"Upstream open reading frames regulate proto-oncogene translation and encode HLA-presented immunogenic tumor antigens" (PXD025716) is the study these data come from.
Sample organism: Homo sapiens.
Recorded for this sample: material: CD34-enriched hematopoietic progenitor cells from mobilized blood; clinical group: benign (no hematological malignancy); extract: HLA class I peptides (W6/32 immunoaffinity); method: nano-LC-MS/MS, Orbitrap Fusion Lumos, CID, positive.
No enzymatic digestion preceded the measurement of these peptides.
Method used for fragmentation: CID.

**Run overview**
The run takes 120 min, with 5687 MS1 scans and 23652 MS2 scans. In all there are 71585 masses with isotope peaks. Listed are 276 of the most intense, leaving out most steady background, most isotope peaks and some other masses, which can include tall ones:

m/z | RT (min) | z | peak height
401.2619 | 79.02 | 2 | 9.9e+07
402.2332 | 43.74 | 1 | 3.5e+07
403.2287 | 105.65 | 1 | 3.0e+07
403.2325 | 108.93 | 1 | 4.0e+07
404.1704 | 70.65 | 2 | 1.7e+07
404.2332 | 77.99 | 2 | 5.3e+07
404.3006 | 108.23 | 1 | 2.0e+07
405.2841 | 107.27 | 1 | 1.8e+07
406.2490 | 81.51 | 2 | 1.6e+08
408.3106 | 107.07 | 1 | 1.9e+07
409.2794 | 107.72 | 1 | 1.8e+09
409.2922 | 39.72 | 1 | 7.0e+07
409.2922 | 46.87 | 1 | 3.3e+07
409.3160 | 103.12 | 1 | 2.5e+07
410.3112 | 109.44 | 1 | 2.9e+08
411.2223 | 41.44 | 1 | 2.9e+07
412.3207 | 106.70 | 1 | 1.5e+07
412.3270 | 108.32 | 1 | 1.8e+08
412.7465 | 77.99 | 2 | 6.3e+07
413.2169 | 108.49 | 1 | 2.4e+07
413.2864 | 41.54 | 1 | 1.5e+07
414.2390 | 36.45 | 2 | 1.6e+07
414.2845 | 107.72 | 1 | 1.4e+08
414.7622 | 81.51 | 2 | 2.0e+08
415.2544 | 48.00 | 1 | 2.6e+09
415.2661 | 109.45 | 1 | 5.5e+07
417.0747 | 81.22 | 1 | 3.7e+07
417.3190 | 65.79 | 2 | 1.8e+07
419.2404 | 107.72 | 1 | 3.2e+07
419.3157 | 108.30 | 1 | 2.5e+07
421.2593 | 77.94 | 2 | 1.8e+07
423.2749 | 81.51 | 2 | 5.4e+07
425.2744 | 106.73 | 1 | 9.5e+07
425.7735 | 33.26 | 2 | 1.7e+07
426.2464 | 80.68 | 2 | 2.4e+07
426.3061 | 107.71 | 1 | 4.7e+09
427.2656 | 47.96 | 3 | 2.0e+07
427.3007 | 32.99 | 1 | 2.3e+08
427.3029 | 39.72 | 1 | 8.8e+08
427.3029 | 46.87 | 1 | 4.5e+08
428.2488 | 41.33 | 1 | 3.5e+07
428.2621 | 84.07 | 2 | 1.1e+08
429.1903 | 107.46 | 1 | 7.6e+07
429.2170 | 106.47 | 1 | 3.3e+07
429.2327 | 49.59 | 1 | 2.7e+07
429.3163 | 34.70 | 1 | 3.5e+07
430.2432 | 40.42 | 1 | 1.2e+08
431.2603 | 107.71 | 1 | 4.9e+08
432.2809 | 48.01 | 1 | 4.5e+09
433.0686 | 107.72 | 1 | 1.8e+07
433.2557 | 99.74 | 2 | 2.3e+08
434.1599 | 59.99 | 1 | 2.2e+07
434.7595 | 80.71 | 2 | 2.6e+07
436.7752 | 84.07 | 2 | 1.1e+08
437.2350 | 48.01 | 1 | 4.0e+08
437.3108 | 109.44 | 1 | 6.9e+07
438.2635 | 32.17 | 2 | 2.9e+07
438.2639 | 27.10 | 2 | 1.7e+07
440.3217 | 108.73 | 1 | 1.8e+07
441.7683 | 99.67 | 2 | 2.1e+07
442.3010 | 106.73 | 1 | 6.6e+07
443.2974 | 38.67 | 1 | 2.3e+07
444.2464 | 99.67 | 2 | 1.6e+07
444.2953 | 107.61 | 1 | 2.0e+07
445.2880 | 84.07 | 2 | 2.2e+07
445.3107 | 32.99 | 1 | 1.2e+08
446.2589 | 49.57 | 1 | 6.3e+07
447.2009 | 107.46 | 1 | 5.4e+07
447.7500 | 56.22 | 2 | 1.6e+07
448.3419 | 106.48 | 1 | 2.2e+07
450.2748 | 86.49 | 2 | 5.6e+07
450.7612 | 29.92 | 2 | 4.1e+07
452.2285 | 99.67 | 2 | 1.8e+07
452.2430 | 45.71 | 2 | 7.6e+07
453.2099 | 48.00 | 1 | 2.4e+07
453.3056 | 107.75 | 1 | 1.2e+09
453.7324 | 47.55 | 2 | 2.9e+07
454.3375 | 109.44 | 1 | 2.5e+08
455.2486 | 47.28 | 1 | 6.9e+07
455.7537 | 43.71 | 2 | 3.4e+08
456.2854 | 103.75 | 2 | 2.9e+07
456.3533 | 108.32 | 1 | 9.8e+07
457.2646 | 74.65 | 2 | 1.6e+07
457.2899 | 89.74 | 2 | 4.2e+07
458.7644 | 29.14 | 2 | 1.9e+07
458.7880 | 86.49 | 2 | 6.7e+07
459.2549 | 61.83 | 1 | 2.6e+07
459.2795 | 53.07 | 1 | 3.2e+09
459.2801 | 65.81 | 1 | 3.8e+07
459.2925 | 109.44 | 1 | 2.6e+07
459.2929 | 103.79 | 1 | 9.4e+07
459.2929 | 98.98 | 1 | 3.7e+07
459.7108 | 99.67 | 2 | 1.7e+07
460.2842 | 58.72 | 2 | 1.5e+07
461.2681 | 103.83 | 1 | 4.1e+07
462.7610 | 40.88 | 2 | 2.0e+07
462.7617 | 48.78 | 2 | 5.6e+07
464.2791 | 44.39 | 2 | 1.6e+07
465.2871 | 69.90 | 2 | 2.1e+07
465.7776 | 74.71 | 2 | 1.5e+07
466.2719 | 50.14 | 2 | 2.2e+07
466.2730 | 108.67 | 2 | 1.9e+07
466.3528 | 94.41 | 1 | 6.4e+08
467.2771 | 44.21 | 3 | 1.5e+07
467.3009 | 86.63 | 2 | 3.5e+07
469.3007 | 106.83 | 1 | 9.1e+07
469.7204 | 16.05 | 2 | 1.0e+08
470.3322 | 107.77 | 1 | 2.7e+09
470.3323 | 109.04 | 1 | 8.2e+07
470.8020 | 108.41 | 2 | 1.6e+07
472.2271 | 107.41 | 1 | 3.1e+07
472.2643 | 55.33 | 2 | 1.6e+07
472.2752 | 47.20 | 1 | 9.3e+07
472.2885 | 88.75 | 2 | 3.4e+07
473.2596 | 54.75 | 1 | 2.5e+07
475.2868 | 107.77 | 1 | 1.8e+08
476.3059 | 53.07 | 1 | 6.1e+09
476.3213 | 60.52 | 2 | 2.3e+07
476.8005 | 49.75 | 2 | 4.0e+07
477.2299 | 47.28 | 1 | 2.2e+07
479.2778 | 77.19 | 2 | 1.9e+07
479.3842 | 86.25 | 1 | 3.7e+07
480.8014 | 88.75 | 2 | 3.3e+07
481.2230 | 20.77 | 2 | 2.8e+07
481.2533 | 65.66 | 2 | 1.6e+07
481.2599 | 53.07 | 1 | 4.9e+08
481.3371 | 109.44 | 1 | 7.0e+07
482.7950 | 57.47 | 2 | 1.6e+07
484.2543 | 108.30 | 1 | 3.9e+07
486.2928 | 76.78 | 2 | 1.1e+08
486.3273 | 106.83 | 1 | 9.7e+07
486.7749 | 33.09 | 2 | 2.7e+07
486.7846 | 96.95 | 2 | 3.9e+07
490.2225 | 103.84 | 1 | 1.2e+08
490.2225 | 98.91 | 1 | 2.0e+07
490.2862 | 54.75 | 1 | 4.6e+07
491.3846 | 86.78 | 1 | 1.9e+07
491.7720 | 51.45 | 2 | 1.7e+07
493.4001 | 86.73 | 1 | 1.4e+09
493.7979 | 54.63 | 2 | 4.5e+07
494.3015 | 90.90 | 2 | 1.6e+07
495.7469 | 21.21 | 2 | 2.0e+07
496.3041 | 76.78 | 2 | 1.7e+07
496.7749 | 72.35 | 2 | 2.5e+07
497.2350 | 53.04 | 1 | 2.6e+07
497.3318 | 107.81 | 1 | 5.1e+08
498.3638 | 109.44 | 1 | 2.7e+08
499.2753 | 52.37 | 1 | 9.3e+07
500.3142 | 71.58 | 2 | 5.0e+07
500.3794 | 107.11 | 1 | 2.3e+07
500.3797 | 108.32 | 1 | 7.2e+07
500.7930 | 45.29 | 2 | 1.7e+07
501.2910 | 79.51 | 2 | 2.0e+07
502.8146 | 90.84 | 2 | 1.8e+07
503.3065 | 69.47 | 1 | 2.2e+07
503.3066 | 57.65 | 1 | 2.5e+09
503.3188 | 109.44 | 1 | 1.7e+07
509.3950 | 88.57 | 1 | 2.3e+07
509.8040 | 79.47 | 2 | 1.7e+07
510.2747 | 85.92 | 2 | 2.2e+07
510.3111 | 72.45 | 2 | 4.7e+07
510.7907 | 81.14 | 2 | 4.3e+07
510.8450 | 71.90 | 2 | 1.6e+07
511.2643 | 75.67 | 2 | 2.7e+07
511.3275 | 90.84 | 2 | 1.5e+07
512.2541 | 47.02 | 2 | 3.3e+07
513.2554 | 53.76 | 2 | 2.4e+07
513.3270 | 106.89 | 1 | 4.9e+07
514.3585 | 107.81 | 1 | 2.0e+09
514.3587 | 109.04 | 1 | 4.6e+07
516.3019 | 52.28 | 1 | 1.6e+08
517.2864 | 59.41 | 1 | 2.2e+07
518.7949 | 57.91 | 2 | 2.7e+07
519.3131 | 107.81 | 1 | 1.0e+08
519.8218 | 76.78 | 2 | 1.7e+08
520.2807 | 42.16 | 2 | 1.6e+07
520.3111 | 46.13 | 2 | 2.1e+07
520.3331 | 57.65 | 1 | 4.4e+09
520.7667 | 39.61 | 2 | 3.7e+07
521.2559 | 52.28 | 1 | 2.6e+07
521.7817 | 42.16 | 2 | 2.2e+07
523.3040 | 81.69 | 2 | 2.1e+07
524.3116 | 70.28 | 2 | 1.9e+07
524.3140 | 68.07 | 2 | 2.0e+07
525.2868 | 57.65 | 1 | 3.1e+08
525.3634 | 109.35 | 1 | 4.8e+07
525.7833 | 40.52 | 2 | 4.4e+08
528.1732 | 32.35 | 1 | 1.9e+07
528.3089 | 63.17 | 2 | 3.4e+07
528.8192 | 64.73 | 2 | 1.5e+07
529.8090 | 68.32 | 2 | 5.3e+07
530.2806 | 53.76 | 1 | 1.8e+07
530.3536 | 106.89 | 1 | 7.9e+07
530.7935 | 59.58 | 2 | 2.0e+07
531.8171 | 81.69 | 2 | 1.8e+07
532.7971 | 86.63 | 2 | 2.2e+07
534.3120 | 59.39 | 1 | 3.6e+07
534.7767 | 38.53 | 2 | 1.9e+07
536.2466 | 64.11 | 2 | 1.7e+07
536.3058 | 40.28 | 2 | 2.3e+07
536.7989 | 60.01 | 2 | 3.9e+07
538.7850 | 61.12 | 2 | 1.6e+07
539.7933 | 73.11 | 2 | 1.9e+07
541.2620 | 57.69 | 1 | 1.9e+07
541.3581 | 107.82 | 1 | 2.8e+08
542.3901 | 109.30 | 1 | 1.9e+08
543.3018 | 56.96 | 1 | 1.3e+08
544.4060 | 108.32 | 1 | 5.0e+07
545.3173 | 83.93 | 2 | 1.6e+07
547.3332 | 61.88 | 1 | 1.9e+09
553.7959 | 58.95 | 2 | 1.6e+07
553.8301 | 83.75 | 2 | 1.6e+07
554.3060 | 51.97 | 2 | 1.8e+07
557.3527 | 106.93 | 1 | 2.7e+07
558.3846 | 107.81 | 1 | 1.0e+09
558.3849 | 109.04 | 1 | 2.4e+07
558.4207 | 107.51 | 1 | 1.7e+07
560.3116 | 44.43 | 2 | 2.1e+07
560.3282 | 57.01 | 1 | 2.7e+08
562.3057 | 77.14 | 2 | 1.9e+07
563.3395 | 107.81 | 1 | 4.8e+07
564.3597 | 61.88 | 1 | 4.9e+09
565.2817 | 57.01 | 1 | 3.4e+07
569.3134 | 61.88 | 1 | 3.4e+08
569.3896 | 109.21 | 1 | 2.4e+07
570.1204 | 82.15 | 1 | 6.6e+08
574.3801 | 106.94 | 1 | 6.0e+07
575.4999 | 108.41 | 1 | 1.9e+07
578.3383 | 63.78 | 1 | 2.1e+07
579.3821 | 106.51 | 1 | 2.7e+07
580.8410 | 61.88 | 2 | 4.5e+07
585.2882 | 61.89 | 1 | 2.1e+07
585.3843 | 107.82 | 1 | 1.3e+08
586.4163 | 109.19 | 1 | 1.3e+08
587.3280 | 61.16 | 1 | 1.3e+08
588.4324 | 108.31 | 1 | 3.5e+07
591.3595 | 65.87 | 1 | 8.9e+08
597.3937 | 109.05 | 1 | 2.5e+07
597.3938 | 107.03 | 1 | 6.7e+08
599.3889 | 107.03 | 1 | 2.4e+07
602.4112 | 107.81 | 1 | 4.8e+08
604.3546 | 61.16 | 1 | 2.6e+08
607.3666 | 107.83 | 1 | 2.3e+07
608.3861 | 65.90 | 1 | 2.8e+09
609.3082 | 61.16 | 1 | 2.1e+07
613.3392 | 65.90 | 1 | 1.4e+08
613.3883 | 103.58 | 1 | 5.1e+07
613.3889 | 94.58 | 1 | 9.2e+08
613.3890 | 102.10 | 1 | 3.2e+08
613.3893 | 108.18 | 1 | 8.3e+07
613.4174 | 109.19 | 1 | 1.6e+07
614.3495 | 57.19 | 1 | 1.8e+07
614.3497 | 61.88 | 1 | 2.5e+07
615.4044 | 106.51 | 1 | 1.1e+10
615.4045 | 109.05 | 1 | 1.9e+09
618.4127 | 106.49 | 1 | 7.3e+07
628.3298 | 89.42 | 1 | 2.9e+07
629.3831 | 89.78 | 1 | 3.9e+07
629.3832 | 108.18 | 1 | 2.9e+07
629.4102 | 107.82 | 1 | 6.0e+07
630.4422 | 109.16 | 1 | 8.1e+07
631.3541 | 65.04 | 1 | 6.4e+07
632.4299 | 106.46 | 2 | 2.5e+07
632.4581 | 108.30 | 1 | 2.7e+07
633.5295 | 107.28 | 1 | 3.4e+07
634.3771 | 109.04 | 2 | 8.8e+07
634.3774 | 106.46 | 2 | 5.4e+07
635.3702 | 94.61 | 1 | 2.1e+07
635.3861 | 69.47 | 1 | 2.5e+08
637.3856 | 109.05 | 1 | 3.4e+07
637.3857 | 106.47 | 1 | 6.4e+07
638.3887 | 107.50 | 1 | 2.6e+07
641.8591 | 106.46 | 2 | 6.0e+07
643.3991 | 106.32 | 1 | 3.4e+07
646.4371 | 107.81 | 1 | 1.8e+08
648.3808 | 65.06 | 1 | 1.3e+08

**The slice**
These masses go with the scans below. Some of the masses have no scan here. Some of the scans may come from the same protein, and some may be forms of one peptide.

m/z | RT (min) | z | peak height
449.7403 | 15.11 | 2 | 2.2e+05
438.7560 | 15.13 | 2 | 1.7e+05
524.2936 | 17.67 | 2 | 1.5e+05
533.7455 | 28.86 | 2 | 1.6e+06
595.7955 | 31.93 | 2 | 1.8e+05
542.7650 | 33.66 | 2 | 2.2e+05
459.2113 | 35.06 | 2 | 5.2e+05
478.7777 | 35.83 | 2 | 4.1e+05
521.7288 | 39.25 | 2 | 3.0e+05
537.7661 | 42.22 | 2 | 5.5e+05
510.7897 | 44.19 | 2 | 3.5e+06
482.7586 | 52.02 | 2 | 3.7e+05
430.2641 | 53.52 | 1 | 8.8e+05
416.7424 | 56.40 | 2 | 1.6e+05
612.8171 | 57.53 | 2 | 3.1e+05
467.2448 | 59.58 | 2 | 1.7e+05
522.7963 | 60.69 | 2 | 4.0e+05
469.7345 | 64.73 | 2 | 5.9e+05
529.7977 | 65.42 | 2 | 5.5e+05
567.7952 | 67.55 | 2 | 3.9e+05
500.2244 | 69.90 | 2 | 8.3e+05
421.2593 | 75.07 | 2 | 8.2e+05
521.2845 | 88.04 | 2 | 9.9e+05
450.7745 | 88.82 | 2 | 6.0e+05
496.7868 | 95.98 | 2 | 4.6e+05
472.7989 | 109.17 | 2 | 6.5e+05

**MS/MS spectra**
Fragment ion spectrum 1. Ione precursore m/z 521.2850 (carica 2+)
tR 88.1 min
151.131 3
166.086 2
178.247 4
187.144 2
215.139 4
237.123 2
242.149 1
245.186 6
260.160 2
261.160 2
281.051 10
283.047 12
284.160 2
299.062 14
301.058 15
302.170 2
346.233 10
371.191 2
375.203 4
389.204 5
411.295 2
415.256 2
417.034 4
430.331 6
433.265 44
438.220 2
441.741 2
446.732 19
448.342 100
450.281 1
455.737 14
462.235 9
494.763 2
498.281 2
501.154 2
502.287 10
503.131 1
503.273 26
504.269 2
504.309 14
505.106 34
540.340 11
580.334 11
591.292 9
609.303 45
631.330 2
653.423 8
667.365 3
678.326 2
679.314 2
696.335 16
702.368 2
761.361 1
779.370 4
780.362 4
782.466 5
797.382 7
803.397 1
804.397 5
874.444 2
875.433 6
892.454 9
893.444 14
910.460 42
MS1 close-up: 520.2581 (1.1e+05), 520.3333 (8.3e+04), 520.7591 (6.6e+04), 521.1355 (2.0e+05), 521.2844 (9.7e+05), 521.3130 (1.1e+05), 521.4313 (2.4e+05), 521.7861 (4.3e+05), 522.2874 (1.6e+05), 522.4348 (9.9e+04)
Best candidate: FLNSFSTLL
Reliability: 0.99
Competing matches: n/a
Protein: Guanylate cyclase soluble subunit alpha-1 (GUCY1A1, Q02108)
Peak assignments: internal TL-CO (187.144) | internal TL (215.139) | y2 (245.186) | b2 (261.160) | internal STL-H2O (284.160) | internal STL (302.170) | y3 (346.233) | b3 (375.203) | y4-H2O (415.256) | y4 (433.265) | b4 (462.235) | y5 (580.334) | b5-H2O (591.292) | b5 (609.303) | y6 (667.365) | b6-H2O (678.326) | b6-NH3 (679.314) | b6 (696.335) | b7-H2O (779.370) | b7-NH3 (780.362) | b7 (797.382) | b8-H2O (892.454) | b8-NH3 (893.444) | b8 (910.460)
Probable second peptide in the scan: ILLAELEQL (2+, m/z 521.31): y2 (260.160) | y3 (389.204) | b4 (411.295) | y4 (502.287) | b5 (540.340) | y5 (631.330) | b6 (653.423) | y6 (702.368) | b7 (782.466)

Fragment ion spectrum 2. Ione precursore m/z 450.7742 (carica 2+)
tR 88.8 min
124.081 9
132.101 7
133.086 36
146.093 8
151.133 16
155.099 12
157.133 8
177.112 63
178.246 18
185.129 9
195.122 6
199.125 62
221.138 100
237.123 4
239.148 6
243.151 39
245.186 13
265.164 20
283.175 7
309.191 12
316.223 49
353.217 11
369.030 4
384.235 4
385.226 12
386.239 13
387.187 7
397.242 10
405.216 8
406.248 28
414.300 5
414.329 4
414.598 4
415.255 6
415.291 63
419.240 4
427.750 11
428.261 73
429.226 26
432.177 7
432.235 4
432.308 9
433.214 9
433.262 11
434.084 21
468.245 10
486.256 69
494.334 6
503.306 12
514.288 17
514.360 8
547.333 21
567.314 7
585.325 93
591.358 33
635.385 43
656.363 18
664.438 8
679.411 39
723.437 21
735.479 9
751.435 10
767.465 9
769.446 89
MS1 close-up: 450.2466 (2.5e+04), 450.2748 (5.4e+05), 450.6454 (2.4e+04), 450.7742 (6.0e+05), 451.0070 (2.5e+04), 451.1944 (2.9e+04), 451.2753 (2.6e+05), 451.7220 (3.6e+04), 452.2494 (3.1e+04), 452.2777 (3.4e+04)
Best candidate: GLDTVVALL
Reliability: 0.95
Competing matches: n/a
Protein: Mitochondrial-processing peptidase subunit alpha (PMPCA, Q10713)
Peak assignments: y1 (132.101) | y2 (245.186) | y3 (316.223) | b4 (387.187) | y4 (415.291) | b5-H2O (468.245) | b5 (486.256) | y5 (514.360) | b6-H2O (567.314) | b6 (585.325) | b7 (656.363) | b8-H2O (751.435) | b8 (769.446)

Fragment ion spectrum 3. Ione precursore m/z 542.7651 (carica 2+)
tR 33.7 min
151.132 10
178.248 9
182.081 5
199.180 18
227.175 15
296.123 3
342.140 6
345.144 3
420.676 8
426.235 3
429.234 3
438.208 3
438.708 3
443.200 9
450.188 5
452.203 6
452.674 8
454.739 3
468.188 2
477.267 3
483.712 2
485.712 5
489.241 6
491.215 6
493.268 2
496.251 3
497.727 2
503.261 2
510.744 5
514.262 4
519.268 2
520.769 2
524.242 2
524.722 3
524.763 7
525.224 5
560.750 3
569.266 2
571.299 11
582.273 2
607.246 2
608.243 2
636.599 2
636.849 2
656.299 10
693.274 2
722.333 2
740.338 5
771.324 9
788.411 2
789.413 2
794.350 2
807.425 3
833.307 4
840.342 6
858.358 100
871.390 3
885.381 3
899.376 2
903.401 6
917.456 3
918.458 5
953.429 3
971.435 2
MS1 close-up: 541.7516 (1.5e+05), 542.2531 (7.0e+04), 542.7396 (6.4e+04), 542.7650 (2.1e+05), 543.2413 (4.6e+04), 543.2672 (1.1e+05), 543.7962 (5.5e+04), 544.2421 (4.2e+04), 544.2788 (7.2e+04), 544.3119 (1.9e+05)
Best candidate: LLSDSNLHDA
Reliability: 0.99
Competing matches: n/a
Protein: Anamorsin (CIAPIN1, Q6FI81)
Peak assignments: a2 (199.180) | b2 (227.175) | y3 (342.140) | y8-H2O^2+ (420.676) | b4 (429.234) | b9-H2O^2+ (489.241) | y5 (569.266) | y6 (656.299) | y7 (771.324) | y8-H2O (840.342) | y8 (858.358) | y9-H2O (953.429) | y9 (971.435)

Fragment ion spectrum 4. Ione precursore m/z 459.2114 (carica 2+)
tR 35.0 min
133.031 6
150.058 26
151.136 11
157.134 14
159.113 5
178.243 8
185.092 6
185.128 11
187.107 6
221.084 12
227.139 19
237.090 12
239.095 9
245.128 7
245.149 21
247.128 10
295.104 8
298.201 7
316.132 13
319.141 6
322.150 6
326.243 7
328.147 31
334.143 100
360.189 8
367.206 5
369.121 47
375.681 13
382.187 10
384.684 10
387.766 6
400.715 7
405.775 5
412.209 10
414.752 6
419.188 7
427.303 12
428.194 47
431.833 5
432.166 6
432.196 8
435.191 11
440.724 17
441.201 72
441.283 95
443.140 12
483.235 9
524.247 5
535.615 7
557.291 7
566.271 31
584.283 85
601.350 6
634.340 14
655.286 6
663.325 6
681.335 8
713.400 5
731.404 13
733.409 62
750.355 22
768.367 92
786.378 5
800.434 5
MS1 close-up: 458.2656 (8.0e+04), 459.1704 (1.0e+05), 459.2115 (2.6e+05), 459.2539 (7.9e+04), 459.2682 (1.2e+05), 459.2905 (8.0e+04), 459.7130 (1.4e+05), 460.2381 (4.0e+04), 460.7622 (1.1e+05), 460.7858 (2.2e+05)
Best candidate: FPHTTPSM
Reliability: 0.99
Competing matches: n/a
Protein: Poly(rC)-binding protein 2 (PCBP2, Q15366)
Peak assignments: y1 (150.058) | internal PS (185.092) | y2 (237.090) | b2 (245.128) | y3-H2O (316.132) | y6-H2O^2+ (328.147) | y3 (334.143) | b7-H2O^2+ (375.681) | b3 (382.187) | b7^2+ (384.684) | y4 (435.191) | b4 (483.235) | b5-H2O (566.271) | b5 (584.283) | y6-H2O (655.286) | b6-H2O (663.325) | b6 (681.335) | b7-H2O (750.355) | b7 (768.367)

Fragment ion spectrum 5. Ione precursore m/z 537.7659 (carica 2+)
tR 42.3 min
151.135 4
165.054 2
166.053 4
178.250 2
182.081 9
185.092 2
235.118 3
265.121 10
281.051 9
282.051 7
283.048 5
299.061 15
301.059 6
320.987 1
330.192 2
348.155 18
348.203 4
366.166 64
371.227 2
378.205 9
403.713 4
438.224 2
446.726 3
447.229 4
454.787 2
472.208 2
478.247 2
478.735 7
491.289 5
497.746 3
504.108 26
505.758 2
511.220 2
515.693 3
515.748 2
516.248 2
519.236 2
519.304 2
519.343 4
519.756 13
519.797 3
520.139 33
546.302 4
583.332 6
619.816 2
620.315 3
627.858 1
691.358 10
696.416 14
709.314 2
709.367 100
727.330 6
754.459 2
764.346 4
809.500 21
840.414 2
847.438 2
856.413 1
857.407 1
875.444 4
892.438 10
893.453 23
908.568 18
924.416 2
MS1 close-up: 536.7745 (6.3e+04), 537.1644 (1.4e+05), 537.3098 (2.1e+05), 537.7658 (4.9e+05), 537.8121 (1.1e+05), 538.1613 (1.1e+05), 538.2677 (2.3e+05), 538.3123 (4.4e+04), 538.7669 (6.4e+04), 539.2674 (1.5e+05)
Best candidate: HPIPTYPSY
Reliability: 0.99
Competing matches: n/a
Protein: Endothelial transcription factor GATA-2 (GATA2, P23769)
Peak assignments: y1 (182.081) | internal PS (185.092) | b2 (235.118) | b3-H2O (330.192) | y3-H2O (348.155) | b3 (348.203) | y3 (366.166) | b7^2+ (403.713) | b8-H2O^2+ (438.224) | b8^2+ (447.229) | y4-H2O (511.220) | b5 (546.302) | b6-H2O (691.358) | y6-H2O (709.314) | b6 (709.367) | y6 (727.330) | y7 (840.414) | b8-H2O (875.444) | b8 (893.453)

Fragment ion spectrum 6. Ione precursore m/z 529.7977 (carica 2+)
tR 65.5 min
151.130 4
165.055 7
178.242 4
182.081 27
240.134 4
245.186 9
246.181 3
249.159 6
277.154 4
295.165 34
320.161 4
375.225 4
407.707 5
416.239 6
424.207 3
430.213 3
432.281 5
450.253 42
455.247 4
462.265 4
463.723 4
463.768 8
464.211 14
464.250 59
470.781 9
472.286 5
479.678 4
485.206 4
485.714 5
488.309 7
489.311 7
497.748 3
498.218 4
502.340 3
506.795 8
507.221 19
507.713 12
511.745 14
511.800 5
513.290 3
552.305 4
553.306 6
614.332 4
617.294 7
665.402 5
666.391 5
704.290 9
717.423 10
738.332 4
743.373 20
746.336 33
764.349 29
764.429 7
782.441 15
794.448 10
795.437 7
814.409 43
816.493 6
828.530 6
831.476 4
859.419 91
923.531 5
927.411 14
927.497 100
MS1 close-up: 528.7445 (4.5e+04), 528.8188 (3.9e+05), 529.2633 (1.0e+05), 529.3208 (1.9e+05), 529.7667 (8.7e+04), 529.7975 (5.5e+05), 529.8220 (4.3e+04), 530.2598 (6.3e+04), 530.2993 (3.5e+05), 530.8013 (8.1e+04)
Best candidate: YLSHLEALL
Reliability: 0.99
Competing matches: n/a
Protein: Breakpoint cluster region protein (BCR, P11274)
Peak assignments: y2 (245.186) | a2 (249.159) | b2 (277.154) | b7^2+ (407.707) | b8-H2O^2+ (455.247) | b8^2+ (464.250) | b5 (614.332) | b6 (743.373) | y7-H2O (764.429) | y7 (782.441) | b7 (814.409) | b8 (927.497)

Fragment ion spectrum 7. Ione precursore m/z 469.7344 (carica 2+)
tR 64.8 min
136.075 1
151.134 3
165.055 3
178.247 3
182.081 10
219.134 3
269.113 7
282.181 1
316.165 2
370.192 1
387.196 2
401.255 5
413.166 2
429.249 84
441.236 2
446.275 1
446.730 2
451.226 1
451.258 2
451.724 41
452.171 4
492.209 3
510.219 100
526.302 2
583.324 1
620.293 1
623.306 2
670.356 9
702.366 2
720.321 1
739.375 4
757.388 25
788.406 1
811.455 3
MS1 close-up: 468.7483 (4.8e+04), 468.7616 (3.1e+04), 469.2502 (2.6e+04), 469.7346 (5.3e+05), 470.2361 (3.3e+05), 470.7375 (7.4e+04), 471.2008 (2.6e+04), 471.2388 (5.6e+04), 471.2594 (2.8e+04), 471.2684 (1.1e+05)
Best candidate: FPALPGSSY
Reliability: 0.99
Competing matches: n/a
Protein: CCR4-NOT transcription complex subunit 2 (CNOT2, Q9NZN8)
Peak assignments: immonium Y (136.075) | y1 (182.081) | y2 (269.113) | internal PAL (282.181) | b3 (316.165) | a4 (401.255) | y4 (413.166) | b4 (429.249) | y5-H2O (492.209) | y5 (510.219) | b5 (526.302) | b6 (583.324) | y6 (623.306) | b7 (670.356) | b8-H2O (739.375) | b8 (757.388)

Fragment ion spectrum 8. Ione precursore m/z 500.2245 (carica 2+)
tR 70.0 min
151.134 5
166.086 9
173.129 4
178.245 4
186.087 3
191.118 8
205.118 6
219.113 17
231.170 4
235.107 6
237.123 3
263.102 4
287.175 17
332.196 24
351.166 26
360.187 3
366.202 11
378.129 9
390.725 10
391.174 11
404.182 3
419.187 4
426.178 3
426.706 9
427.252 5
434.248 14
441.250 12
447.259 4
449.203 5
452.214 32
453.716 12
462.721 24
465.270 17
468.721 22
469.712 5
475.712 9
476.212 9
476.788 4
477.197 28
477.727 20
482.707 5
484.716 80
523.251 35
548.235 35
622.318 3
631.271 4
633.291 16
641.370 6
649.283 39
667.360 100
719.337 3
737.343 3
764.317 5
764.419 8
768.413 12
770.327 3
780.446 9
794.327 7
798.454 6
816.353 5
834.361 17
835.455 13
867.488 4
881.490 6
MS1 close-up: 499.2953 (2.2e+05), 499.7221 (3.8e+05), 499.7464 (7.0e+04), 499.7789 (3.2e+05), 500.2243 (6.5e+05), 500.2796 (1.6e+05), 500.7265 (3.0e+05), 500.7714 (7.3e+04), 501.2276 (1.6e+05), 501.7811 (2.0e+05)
Best candidate: DFDVATGQF
Reliability: 0.99
Competing matches: n/a
Protein: Complement C1q tumor necrosis factor-related protein 4 (C1QTNF4, Q9BXJ3)
Peak assignments: y1 (166.086) | a2 (235.107) | b2 (263.102) | y3 (351.166) | b3 (378.129) | a4 (449.203) | y4 (452.214) | b4 (477.197) | y5 (523.251) | b5 (548.235) | y6 (622.318) | b6-H2O (631.271) | b6 (649.283) | y7-H2O (719.337) | y7 (737.343) | b8-H2O (816.353) | b8 (834.361)

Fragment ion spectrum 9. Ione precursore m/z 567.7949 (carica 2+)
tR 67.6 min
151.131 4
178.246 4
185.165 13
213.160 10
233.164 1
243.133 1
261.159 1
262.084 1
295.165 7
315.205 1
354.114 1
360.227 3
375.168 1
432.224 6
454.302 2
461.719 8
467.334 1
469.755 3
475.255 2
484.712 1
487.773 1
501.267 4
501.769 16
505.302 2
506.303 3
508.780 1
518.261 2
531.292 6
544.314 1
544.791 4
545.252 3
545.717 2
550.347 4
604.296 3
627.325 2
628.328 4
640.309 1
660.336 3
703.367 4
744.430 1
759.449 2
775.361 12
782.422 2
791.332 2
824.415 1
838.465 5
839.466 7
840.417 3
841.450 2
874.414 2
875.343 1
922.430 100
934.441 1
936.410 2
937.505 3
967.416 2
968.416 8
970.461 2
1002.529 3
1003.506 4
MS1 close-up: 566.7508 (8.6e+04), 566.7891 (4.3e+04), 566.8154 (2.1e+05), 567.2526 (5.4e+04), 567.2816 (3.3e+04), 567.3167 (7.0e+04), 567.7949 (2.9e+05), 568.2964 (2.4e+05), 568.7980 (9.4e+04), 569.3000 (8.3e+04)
Best candidate: VIFDEVHYL
Reliability: 0.90
Competing matches: VIFDEVHYI (confidence 0.05)
These differ only by I and L, which have the same mass.
Protein: Probable ATP-dependent RNA helicase DDX60-like (DDX60L, Q5H9U9) (or a close relative)
Peak assignments (top candidate): a2 (185.165) | b2 (213.160) | internal IF-CO (233.164) | internal IF (261.159) | y2 (295.165) | b3 (360.227) | y3 (432.224) | y7^2+ (461.719) | b4 (475.255) | y8^2+ (518.261) | y4 (531.292) | b5 (604.296) | y5 (660.336) | b6 (703.367) | y6 (775.361) | b7 (840.417) | y7 (922.430)

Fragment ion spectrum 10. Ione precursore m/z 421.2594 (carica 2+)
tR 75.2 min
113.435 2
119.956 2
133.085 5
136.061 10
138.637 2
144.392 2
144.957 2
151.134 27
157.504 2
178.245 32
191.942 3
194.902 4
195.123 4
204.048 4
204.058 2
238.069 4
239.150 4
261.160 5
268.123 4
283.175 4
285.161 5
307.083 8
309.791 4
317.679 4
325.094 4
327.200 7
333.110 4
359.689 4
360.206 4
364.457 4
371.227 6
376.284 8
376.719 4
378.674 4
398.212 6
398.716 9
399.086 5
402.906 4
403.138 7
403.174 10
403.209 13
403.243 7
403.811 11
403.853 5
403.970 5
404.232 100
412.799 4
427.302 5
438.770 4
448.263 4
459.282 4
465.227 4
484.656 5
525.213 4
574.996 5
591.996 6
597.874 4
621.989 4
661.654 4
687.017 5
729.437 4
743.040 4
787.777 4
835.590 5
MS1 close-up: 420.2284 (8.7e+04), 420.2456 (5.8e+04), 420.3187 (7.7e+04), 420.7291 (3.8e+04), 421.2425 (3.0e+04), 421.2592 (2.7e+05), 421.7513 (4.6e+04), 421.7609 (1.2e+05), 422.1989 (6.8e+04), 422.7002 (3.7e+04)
Best candidate: unidentified

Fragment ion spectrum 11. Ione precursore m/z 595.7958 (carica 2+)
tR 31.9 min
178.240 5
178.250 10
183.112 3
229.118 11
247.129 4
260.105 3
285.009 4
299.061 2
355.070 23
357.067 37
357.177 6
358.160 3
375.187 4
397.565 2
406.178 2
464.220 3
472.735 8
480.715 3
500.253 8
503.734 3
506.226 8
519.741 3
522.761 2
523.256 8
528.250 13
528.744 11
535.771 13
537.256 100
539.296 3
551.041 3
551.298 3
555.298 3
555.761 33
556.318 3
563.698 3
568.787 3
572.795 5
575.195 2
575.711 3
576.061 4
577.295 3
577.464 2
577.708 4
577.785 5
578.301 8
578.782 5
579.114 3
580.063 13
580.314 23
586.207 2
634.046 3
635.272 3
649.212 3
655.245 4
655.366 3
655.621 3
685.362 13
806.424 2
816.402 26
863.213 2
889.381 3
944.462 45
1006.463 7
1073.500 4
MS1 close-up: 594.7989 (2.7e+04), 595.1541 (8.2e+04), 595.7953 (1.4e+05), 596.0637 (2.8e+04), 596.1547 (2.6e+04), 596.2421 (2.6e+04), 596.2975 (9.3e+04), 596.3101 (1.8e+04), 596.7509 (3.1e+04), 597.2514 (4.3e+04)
Best candidate: ALSRQEMQEV
Reliability: 0.99
Competing matches: n/a
Protein: Heterogeneous nuclear ribonucleoproteins A2/B1 (HNRNPA2B1, P22626)
Peak assignments: y2-H2O (229.118) | y2 (247.129) | internal MQ (260.105) | y3-H2O (357.177) | y3-NH3 (358.160) | y3 (375.187) | b8-NH3^2+ (464.220) | b8^2+ (472.735) | y8^2+ (503.734) | y4 (506.226) | b9-H2O^2+ (528.250) | b9-NH3^2+ (528.744) | b9^2+ (537.256) | b5-NH3 (539.296) | b5 (556.318) | y5 (635.272) | b6 (685.362) | b7 (816.402) | b8 (944.462) | y8 (1006.463) | b9 (1073.500)

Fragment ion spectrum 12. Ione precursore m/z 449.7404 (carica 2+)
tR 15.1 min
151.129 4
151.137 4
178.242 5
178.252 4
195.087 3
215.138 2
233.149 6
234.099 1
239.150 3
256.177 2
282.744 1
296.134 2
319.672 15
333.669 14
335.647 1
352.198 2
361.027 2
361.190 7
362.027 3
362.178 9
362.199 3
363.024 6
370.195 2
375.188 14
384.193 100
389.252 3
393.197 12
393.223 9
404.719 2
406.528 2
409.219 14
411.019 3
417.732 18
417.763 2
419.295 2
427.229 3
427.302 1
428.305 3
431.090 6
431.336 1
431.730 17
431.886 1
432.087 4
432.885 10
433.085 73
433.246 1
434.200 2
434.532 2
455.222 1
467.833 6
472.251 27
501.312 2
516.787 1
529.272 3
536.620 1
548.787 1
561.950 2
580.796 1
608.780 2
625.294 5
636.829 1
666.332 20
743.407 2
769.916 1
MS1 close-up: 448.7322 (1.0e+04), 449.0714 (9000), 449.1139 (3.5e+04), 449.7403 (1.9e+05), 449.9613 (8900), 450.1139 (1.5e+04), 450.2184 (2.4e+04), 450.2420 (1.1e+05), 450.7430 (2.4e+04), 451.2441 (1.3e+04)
Best candidate: VRTDGHTL
Reliability: 0.95
Competing matches: n/a
Protein: CCR4-NOT transcription complex subunit 2 (CNOT2, Q9NZN8)
Peak assignments: internal GH (195.087) | y2-H2O (215.138) | y2 (233.149) | b2-NH3 (239.150) | b2 (256.177) | internal GHT (296.134) | b6^2+ (333.669) | y3-H2O (352.198) | b7-H2O^2+ (375.188) | b7^2+ (384.193) | y4-H2O (409.219) | y4 (427.229) | b4-NH3 (455.222) | b4 (472.251) | b5 (529.272) | y6-H2O (625.294) | b6 (666.332)

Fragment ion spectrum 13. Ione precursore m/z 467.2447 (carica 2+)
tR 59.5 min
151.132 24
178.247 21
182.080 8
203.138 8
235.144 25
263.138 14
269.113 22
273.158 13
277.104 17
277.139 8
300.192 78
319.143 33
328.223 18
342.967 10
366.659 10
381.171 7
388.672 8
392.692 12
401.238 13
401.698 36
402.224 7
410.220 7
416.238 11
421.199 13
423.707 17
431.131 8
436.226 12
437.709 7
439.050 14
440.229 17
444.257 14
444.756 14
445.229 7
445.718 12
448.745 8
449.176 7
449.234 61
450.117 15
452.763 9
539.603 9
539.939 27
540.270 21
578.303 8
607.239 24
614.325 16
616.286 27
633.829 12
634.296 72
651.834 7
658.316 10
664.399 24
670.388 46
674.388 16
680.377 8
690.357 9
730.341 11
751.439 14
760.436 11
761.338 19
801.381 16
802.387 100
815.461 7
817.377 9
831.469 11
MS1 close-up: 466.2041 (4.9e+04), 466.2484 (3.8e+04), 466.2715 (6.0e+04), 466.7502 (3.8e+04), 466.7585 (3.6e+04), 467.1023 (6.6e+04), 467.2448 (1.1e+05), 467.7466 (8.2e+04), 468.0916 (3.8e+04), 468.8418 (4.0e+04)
Best candidate: FHFTTPAL
Reliability: 0.99
Competing matches: n/a
Protein: Cytoplasmic dynein 1 light intermediate chain 2 (DYNC1LI2, O43237)
Peak assignments: y2 (203.138) | y3 (300.192) | b7-H2O^2+ (392.692) | y4 (401.238) | b7^2+ (401.698) | b5-H2O (616.286) | b5 (634.296) | b7 (802.387)

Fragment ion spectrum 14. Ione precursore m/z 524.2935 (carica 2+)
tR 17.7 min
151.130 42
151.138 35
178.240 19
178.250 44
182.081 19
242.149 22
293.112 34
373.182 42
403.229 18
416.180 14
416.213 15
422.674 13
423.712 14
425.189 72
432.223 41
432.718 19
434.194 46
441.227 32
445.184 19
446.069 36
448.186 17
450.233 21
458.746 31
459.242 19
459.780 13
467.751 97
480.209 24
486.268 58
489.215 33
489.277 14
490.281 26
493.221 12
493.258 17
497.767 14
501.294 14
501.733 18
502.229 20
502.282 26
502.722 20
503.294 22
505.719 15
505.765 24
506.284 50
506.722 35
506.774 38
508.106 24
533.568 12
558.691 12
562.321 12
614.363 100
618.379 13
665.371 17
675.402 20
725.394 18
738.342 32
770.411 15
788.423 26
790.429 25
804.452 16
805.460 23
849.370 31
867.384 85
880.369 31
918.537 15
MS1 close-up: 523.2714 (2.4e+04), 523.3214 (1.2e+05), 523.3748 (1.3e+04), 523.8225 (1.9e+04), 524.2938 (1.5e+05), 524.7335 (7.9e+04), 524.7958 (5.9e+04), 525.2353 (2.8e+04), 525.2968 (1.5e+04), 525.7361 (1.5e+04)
Best candidate: TRDLKSSQL
Reliability: 0.99
Competing matches: n/a
Protein: Class E basic helix-loop-helix protein 40 (BHLHE40, O14503)
Peak assignments: y2-H2O (242.149) | b3 (373.182) | y4-H2O (416.213) | b8-NH3^2+ (450.233) | b8^2+ (458.746) | b4 (486.268) | y5 (562.321) | b5 (614.363) | y6 (675.402) | b7-H2O (770.411) | b7 (788.423) | y7 (790.429)

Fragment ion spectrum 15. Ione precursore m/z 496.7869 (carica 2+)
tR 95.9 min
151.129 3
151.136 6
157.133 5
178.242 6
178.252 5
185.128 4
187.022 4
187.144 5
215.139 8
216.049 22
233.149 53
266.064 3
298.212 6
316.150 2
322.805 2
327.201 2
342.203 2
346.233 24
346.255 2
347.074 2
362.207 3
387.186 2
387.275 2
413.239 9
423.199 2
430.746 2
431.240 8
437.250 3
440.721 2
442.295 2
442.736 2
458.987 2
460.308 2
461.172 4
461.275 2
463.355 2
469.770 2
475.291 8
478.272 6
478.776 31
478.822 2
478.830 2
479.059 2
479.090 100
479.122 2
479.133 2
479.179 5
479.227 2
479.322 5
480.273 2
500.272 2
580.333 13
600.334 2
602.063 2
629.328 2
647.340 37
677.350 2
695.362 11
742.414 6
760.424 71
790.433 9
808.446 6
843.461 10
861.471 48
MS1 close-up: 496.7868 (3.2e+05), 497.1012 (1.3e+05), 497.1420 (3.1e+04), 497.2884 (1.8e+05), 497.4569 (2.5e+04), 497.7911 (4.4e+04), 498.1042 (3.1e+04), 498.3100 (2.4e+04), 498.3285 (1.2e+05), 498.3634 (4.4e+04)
Best candidate: ALLDSFITI
Reliability: 0.99
Competing matches: n/a
Protein: Protein CUSTOS (CUSTOS, Q96C57)
Peak assignments: a2 (157.133) | b2 (185.128) | y2-H2O (215.139) | y2 (233.149) | b3 (298.212) | internal LDS (316.150) | internal LLD (342.203) | y3 (346.233) | internal FIT (362.207) | b4 (413.239) | y4-H2O (475.291) | b5 (500.272) | y5 (580.333) | b6-H2O (629.328) | b6 (647.340) | y6-H2O (677.350) | y6 (695.362) | b7-H2O (742.414) | b7 (760.424) | y7-H2O (790.433) | y7 (808.446) | b8-H2O (843.461) | b8 (861.471)

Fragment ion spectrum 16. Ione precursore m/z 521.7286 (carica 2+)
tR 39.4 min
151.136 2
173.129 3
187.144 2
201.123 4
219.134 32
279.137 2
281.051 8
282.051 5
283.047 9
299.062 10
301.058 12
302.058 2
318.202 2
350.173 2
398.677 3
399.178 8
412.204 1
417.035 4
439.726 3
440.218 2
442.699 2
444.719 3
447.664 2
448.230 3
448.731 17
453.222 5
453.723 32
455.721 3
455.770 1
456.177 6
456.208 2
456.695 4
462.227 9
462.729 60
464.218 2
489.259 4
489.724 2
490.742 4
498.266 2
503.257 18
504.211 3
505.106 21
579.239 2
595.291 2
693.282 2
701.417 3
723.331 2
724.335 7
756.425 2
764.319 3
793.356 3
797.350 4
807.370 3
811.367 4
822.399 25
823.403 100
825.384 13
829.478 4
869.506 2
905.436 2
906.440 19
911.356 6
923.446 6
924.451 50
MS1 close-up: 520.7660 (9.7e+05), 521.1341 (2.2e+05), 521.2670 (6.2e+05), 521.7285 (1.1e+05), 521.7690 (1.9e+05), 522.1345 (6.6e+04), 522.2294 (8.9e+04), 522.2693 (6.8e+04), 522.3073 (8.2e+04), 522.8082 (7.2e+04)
Best candidate: FQSDTNAM[Oxidation]L
Reliability: 0.90
Competing matches: n/a
Protein: YEATS domain-containing protein 4 (YEATS4, O95619)
Peak assignments: y2 (279.137) | y3 (350.173) | y4 (464.218) | b5 (579.239) | b6 (693.282) | b7 (764.319) | b8 (911.356)
Probable second peptide in the scan: ILHDDEVTV (2+, m/z 520.77): y2 (219.134) | y3 (318.202) | b6 (723.331) | b7 (822.399) | b8 (923.446)

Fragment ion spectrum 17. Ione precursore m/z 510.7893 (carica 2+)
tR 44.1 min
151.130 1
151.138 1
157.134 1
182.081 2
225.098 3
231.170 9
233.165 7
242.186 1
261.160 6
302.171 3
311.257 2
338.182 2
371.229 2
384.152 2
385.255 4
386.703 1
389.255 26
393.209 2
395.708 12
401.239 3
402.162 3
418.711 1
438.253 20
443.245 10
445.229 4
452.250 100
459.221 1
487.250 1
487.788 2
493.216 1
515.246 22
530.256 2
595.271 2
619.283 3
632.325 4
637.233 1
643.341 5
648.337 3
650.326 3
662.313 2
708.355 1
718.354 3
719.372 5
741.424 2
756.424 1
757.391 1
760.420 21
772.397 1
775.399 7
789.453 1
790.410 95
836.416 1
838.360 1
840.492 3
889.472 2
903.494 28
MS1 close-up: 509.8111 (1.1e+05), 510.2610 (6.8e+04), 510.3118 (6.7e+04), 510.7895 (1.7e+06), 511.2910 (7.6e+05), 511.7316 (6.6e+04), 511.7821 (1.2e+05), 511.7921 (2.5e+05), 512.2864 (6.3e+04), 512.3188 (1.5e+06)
Best candidate: FLKSGDAAIV
Reliability: 0.99
Competing matches: n/a
Protein: Elongation factor 1-alpha 1 (EEF1A1, P68104) (or a close relative)
Peak assignments: y2 (231.170) | a2 (233.165) | internal LK (242.186) | b2 (261.160) | b8-H2O^2+ (386.703) | b3 (389.255) | b8^2+ (395.708) | b9-H2O^2+ (443.245) | b9^2+ (452.250) | y7 (632.325) | b6 (648.337) | b7 (719.372) | y8 (760.420) | b8-H2O (772.397) | b8 (790.410) | b9 (903.494)

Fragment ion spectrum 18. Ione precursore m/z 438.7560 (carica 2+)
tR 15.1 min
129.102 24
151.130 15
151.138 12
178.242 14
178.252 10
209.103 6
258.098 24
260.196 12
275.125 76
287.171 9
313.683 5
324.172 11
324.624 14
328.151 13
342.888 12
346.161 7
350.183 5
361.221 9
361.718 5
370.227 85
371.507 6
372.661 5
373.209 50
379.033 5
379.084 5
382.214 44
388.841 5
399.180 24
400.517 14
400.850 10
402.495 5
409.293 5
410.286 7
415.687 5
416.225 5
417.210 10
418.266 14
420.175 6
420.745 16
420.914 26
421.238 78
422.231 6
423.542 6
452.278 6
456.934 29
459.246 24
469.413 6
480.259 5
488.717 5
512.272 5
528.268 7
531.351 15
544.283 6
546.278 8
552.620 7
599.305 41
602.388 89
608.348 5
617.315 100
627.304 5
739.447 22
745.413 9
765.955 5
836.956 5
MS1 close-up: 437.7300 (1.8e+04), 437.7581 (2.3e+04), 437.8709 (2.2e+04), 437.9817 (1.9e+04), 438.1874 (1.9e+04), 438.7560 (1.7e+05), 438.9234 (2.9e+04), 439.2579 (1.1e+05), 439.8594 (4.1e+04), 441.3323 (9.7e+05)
Best candidate: HHAISAKL
Reliability: 0.99
Competing matches: n/a
Protein: Calnexin (CANX, P27824)
Peak assignments: internal HA (209.103) | y2 (260.196) | b2 (275.125) | internal SAK (287.171) | b3-H2O (328.151) | b3 (346.161) | y7-H2O^2+ (361.221) | y7^2+ (370.227) | b7^2+ (373.209) | y4 (418.266) | b4 (459.246) | b5-H2O (528.268) | y5 (531.351) | b5 (546.278) | b6-H2O (599.305) | y6 (602.388) | b6 (617.315) | y7 (739.447) | b7 (745.413)

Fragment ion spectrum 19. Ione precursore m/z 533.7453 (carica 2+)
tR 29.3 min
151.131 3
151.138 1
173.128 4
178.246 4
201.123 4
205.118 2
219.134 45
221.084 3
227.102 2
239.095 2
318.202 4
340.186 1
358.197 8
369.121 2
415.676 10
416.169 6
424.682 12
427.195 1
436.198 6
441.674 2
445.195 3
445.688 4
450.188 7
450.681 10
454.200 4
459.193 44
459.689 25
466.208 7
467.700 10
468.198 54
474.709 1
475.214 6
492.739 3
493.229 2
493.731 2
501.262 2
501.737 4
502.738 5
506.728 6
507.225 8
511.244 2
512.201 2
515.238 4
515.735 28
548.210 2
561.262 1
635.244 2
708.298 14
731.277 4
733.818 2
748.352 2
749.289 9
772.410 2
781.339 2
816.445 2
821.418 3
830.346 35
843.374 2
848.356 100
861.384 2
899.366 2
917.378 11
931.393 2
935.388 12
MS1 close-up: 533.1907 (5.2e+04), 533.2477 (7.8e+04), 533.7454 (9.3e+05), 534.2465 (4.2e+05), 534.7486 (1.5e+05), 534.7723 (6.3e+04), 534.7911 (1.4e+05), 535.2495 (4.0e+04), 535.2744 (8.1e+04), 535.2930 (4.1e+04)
Best candidate: ERDM[Oxidation]SNVSL
Reliability: 0.99
Competing matches: n/a
Protein: Mitochondrial-processing peptidase subunit alpha (PMPCA, Q10713)
Peak assignments: y2-H2O (201.123) | y2 (219.134) | y3 (318.202) | b7-H2O^2+ (415.676) | b7-NH3^2+ (416.169) | b7^2+ (424.682) | b8-H2O^2+ (459.193) | b8-NH3^2+ (459.689) | b8^2+ (468.198) | y5-H2O (501.262) | b4 (548.210) | b5 (635.244) | b6-H2O (731.277) | b6 (749.289) | y7 (781.339) | b7-H2O (830.346) | b7 (848.356) | b8-H2O (917.378) | b8 (935.388)

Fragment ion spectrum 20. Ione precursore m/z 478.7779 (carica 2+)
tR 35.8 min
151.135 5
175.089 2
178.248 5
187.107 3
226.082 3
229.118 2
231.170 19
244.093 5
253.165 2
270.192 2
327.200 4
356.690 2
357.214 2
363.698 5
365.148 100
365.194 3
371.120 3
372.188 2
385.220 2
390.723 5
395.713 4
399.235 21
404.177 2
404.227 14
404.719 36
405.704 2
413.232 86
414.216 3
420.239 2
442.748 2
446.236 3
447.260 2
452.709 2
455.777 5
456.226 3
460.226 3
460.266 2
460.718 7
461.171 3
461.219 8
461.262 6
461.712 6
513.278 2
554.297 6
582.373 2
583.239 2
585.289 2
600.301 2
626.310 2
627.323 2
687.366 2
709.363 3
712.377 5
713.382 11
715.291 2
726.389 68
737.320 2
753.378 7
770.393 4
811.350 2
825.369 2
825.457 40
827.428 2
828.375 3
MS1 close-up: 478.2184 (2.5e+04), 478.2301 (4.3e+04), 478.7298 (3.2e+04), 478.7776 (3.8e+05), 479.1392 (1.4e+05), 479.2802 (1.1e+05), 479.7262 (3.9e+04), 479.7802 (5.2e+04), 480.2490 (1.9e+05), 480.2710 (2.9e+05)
Best candidate: LRDQGGVVL
Reliability: 0.99
Competing matches: n/a
Protein: Bromodomain-containing protein 1 (BRD1, O95696)
Peak assignments: y2 (231.170) | internal DQ (244.093) | b2-NH3 (253.165) | b2 (270.192) | b7^2+ (363.698) | b3 (385.220) | b8-H2O^2+ (404.227) | b8-NH3^2+ (404.719) | b8^2+ (413.232) | b4 (513.278) | b6 (627.323) | y7 (687.366) | b7-NH3 (709.363) | b7 (726.389) | b8 (825.457)

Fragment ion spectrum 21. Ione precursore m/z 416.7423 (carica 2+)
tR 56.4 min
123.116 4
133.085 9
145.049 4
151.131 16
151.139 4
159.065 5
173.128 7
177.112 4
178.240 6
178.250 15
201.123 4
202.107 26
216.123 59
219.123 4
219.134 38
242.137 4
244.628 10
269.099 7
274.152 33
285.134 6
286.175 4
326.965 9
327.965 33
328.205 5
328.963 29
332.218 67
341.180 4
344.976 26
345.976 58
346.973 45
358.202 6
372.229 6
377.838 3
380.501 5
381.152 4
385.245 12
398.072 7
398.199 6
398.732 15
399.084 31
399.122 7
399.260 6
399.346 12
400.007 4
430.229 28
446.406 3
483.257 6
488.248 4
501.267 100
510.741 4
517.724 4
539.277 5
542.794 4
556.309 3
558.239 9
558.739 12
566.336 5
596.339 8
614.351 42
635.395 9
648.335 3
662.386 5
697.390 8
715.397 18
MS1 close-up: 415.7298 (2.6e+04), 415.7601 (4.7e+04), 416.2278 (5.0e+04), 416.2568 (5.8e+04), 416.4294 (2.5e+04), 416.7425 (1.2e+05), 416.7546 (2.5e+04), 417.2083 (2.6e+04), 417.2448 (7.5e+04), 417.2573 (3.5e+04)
Best candidate: SLSAAAITV
Reliability: 0.99
Competing matches: n/a
Protein: Protein diaphanous homolog 1 (DIAPH1, O60610)
Peak assignments: a2 (173.128) | b2 (201.123) | y2 (219.134) | internal AIT (286.175) | y3 (332.218) | b4-H2O (341.180) | y4-H2O (385.245) | b5 (430.229) | b6-H2O (483.257) | b6 (501.267) | b7-H2O (596.339) | b7 (614.351) | b8-H2O (697.390) | b8 (715.397)

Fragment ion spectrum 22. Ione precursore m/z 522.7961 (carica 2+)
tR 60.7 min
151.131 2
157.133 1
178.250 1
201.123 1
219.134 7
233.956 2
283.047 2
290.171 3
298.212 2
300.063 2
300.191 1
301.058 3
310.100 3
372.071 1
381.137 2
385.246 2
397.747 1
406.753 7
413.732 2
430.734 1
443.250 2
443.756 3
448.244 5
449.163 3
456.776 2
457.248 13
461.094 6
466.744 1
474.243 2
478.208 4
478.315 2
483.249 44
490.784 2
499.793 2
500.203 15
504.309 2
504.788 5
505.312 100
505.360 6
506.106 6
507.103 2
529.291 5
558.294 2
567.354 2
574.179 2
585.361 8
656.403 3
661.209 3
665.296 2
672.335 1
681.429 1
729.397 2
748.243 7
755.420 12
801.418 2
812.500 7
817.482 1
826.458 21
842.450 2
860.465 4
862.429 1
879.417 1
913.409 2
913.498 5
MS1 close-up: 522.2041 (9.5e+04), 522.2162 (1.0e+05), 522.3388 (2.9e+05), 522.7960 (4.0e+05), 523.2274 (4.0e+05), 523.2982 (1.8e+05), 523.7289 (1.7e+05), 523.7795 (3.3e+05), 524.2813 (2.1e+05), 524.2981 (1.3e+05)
Best candidate: ALWREVASL
Reliability: 0.99
Competing matches: n/a
Protein: Heat shock factor protein 1 (HSF1, Q00613)
Peak assignments: a2 (157.133) | y2-H2O (201.123) | y2 (219.134) | y3 (290.171) | b7^2+ (413.732) | y7^2+ (430.734) | b8-H2O^2+ (448.244) | b8^2+ (457.248) | b6 (755.420) | b7 (826.458) | y7-H2O (842.450) | y7 (860.465)

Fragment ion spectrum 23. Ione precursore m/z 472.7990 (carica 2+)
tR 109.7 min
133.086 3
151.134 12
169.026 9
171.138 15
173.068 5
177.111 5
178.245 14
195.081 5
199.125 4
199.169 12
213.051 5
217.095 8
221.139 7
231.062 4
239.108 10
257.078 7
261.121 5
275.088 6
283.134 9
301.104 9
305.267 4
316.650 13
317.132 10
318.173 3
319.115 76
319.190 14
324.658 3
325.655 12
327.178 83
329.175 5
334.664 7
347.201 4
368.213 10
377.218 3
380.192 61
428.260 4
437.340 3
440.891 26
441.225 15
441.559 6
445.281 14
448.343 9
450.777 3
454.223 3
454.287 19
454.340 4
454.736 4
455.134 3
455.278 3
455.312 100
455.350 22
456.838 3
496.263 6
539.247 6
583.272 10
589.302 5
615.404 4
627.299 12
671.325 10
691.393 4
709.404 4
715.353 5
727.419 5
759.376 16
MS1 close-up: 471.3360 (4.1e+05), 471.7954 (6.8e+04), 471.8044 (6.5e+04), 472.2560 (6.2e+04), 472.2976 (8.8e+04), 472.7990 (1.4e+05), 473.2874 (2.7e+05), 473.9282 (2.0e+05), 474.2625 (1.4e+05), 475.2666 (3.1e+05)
Best candidate: no peptide assigned

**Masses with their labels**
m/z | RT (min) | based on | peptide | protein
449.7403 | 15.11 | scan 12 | VRTDGHTL | CNOT2
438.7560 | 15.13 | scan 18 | HHAISAKL | CANX
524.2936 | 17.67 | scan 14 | TRDLKSSQL | BHLHE40
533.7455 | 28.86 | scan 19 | ERDM[Oxidation]SNVSL | PMPCA
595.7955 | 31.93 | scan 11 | ALSRQEMQEV | HNRNPA2B1
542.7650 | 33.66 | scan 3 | LLSDSNLHDA | CIAPIN1
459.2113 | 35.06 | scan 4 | FPHTTPSM | PCBP2
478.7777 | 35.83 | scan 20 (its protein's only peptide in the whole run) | LRDQGGVVL | BRD1 (rests on one peptide)
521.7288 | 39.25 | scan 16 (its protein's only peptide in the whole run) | FQSDTNAM[Oxidation]L | YEATS4 (rests on one peptide)
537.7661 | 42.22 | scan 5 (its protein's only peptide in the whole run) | HPIPTYPSY | GATA2 (rests on one peptide)
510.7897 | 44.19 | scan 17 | FLKSGDAAIV | EEF1A1 (or a close relative)
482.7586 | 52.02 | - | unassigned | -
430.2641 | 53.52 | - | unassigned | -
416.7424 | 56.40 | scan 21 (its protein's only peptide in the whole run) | SLSAAAITV | DIAPH1 (rests on one peptide)
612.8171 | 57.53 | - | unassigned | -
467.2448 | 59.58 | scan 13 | FHFTTPAL | DYNC1LI2
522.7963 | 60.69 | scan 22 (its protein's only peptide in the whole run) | ALWREVASL | HSF1 (rests on one peptide)
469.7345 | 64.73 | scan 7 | FPALPGSSY | CNOT2
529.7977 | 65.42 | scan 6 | YLSHLEALL | BCR
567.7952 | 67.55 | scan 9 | VIFDEVHYL | DDX60L (or a close relative)
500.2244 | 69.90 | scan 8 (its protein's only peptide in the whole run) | DFDVATGQF | C1QTNF4 (rests on one peptide)
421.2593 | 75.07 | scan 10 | unassigned | -
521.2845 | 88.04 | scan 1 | FLNSFSTLL | GUCY1A1
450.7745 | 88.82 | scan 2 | GLDTVVALL | PMPCA
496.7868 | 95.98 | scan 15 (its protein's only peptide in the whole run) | ALLDSFITI | CUSTOS (rests on one peptide)
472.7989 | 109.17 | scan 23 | unassigned | -

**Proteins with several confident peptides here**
- Scans 2 and 19: 2 peptides of Mitochondrial-processing peptidase subunit alpha (PMPCA, Q10713). These scans cover residues 159-167 and 301-309 of its 525 residues.
- Scans 7 and 12: 2 peptides of CCR4-NOT transcription complex subunit 2 (CNOT2, Q9NZN8). These scans cover residues 2-9 and 280-288 of its 540 residues.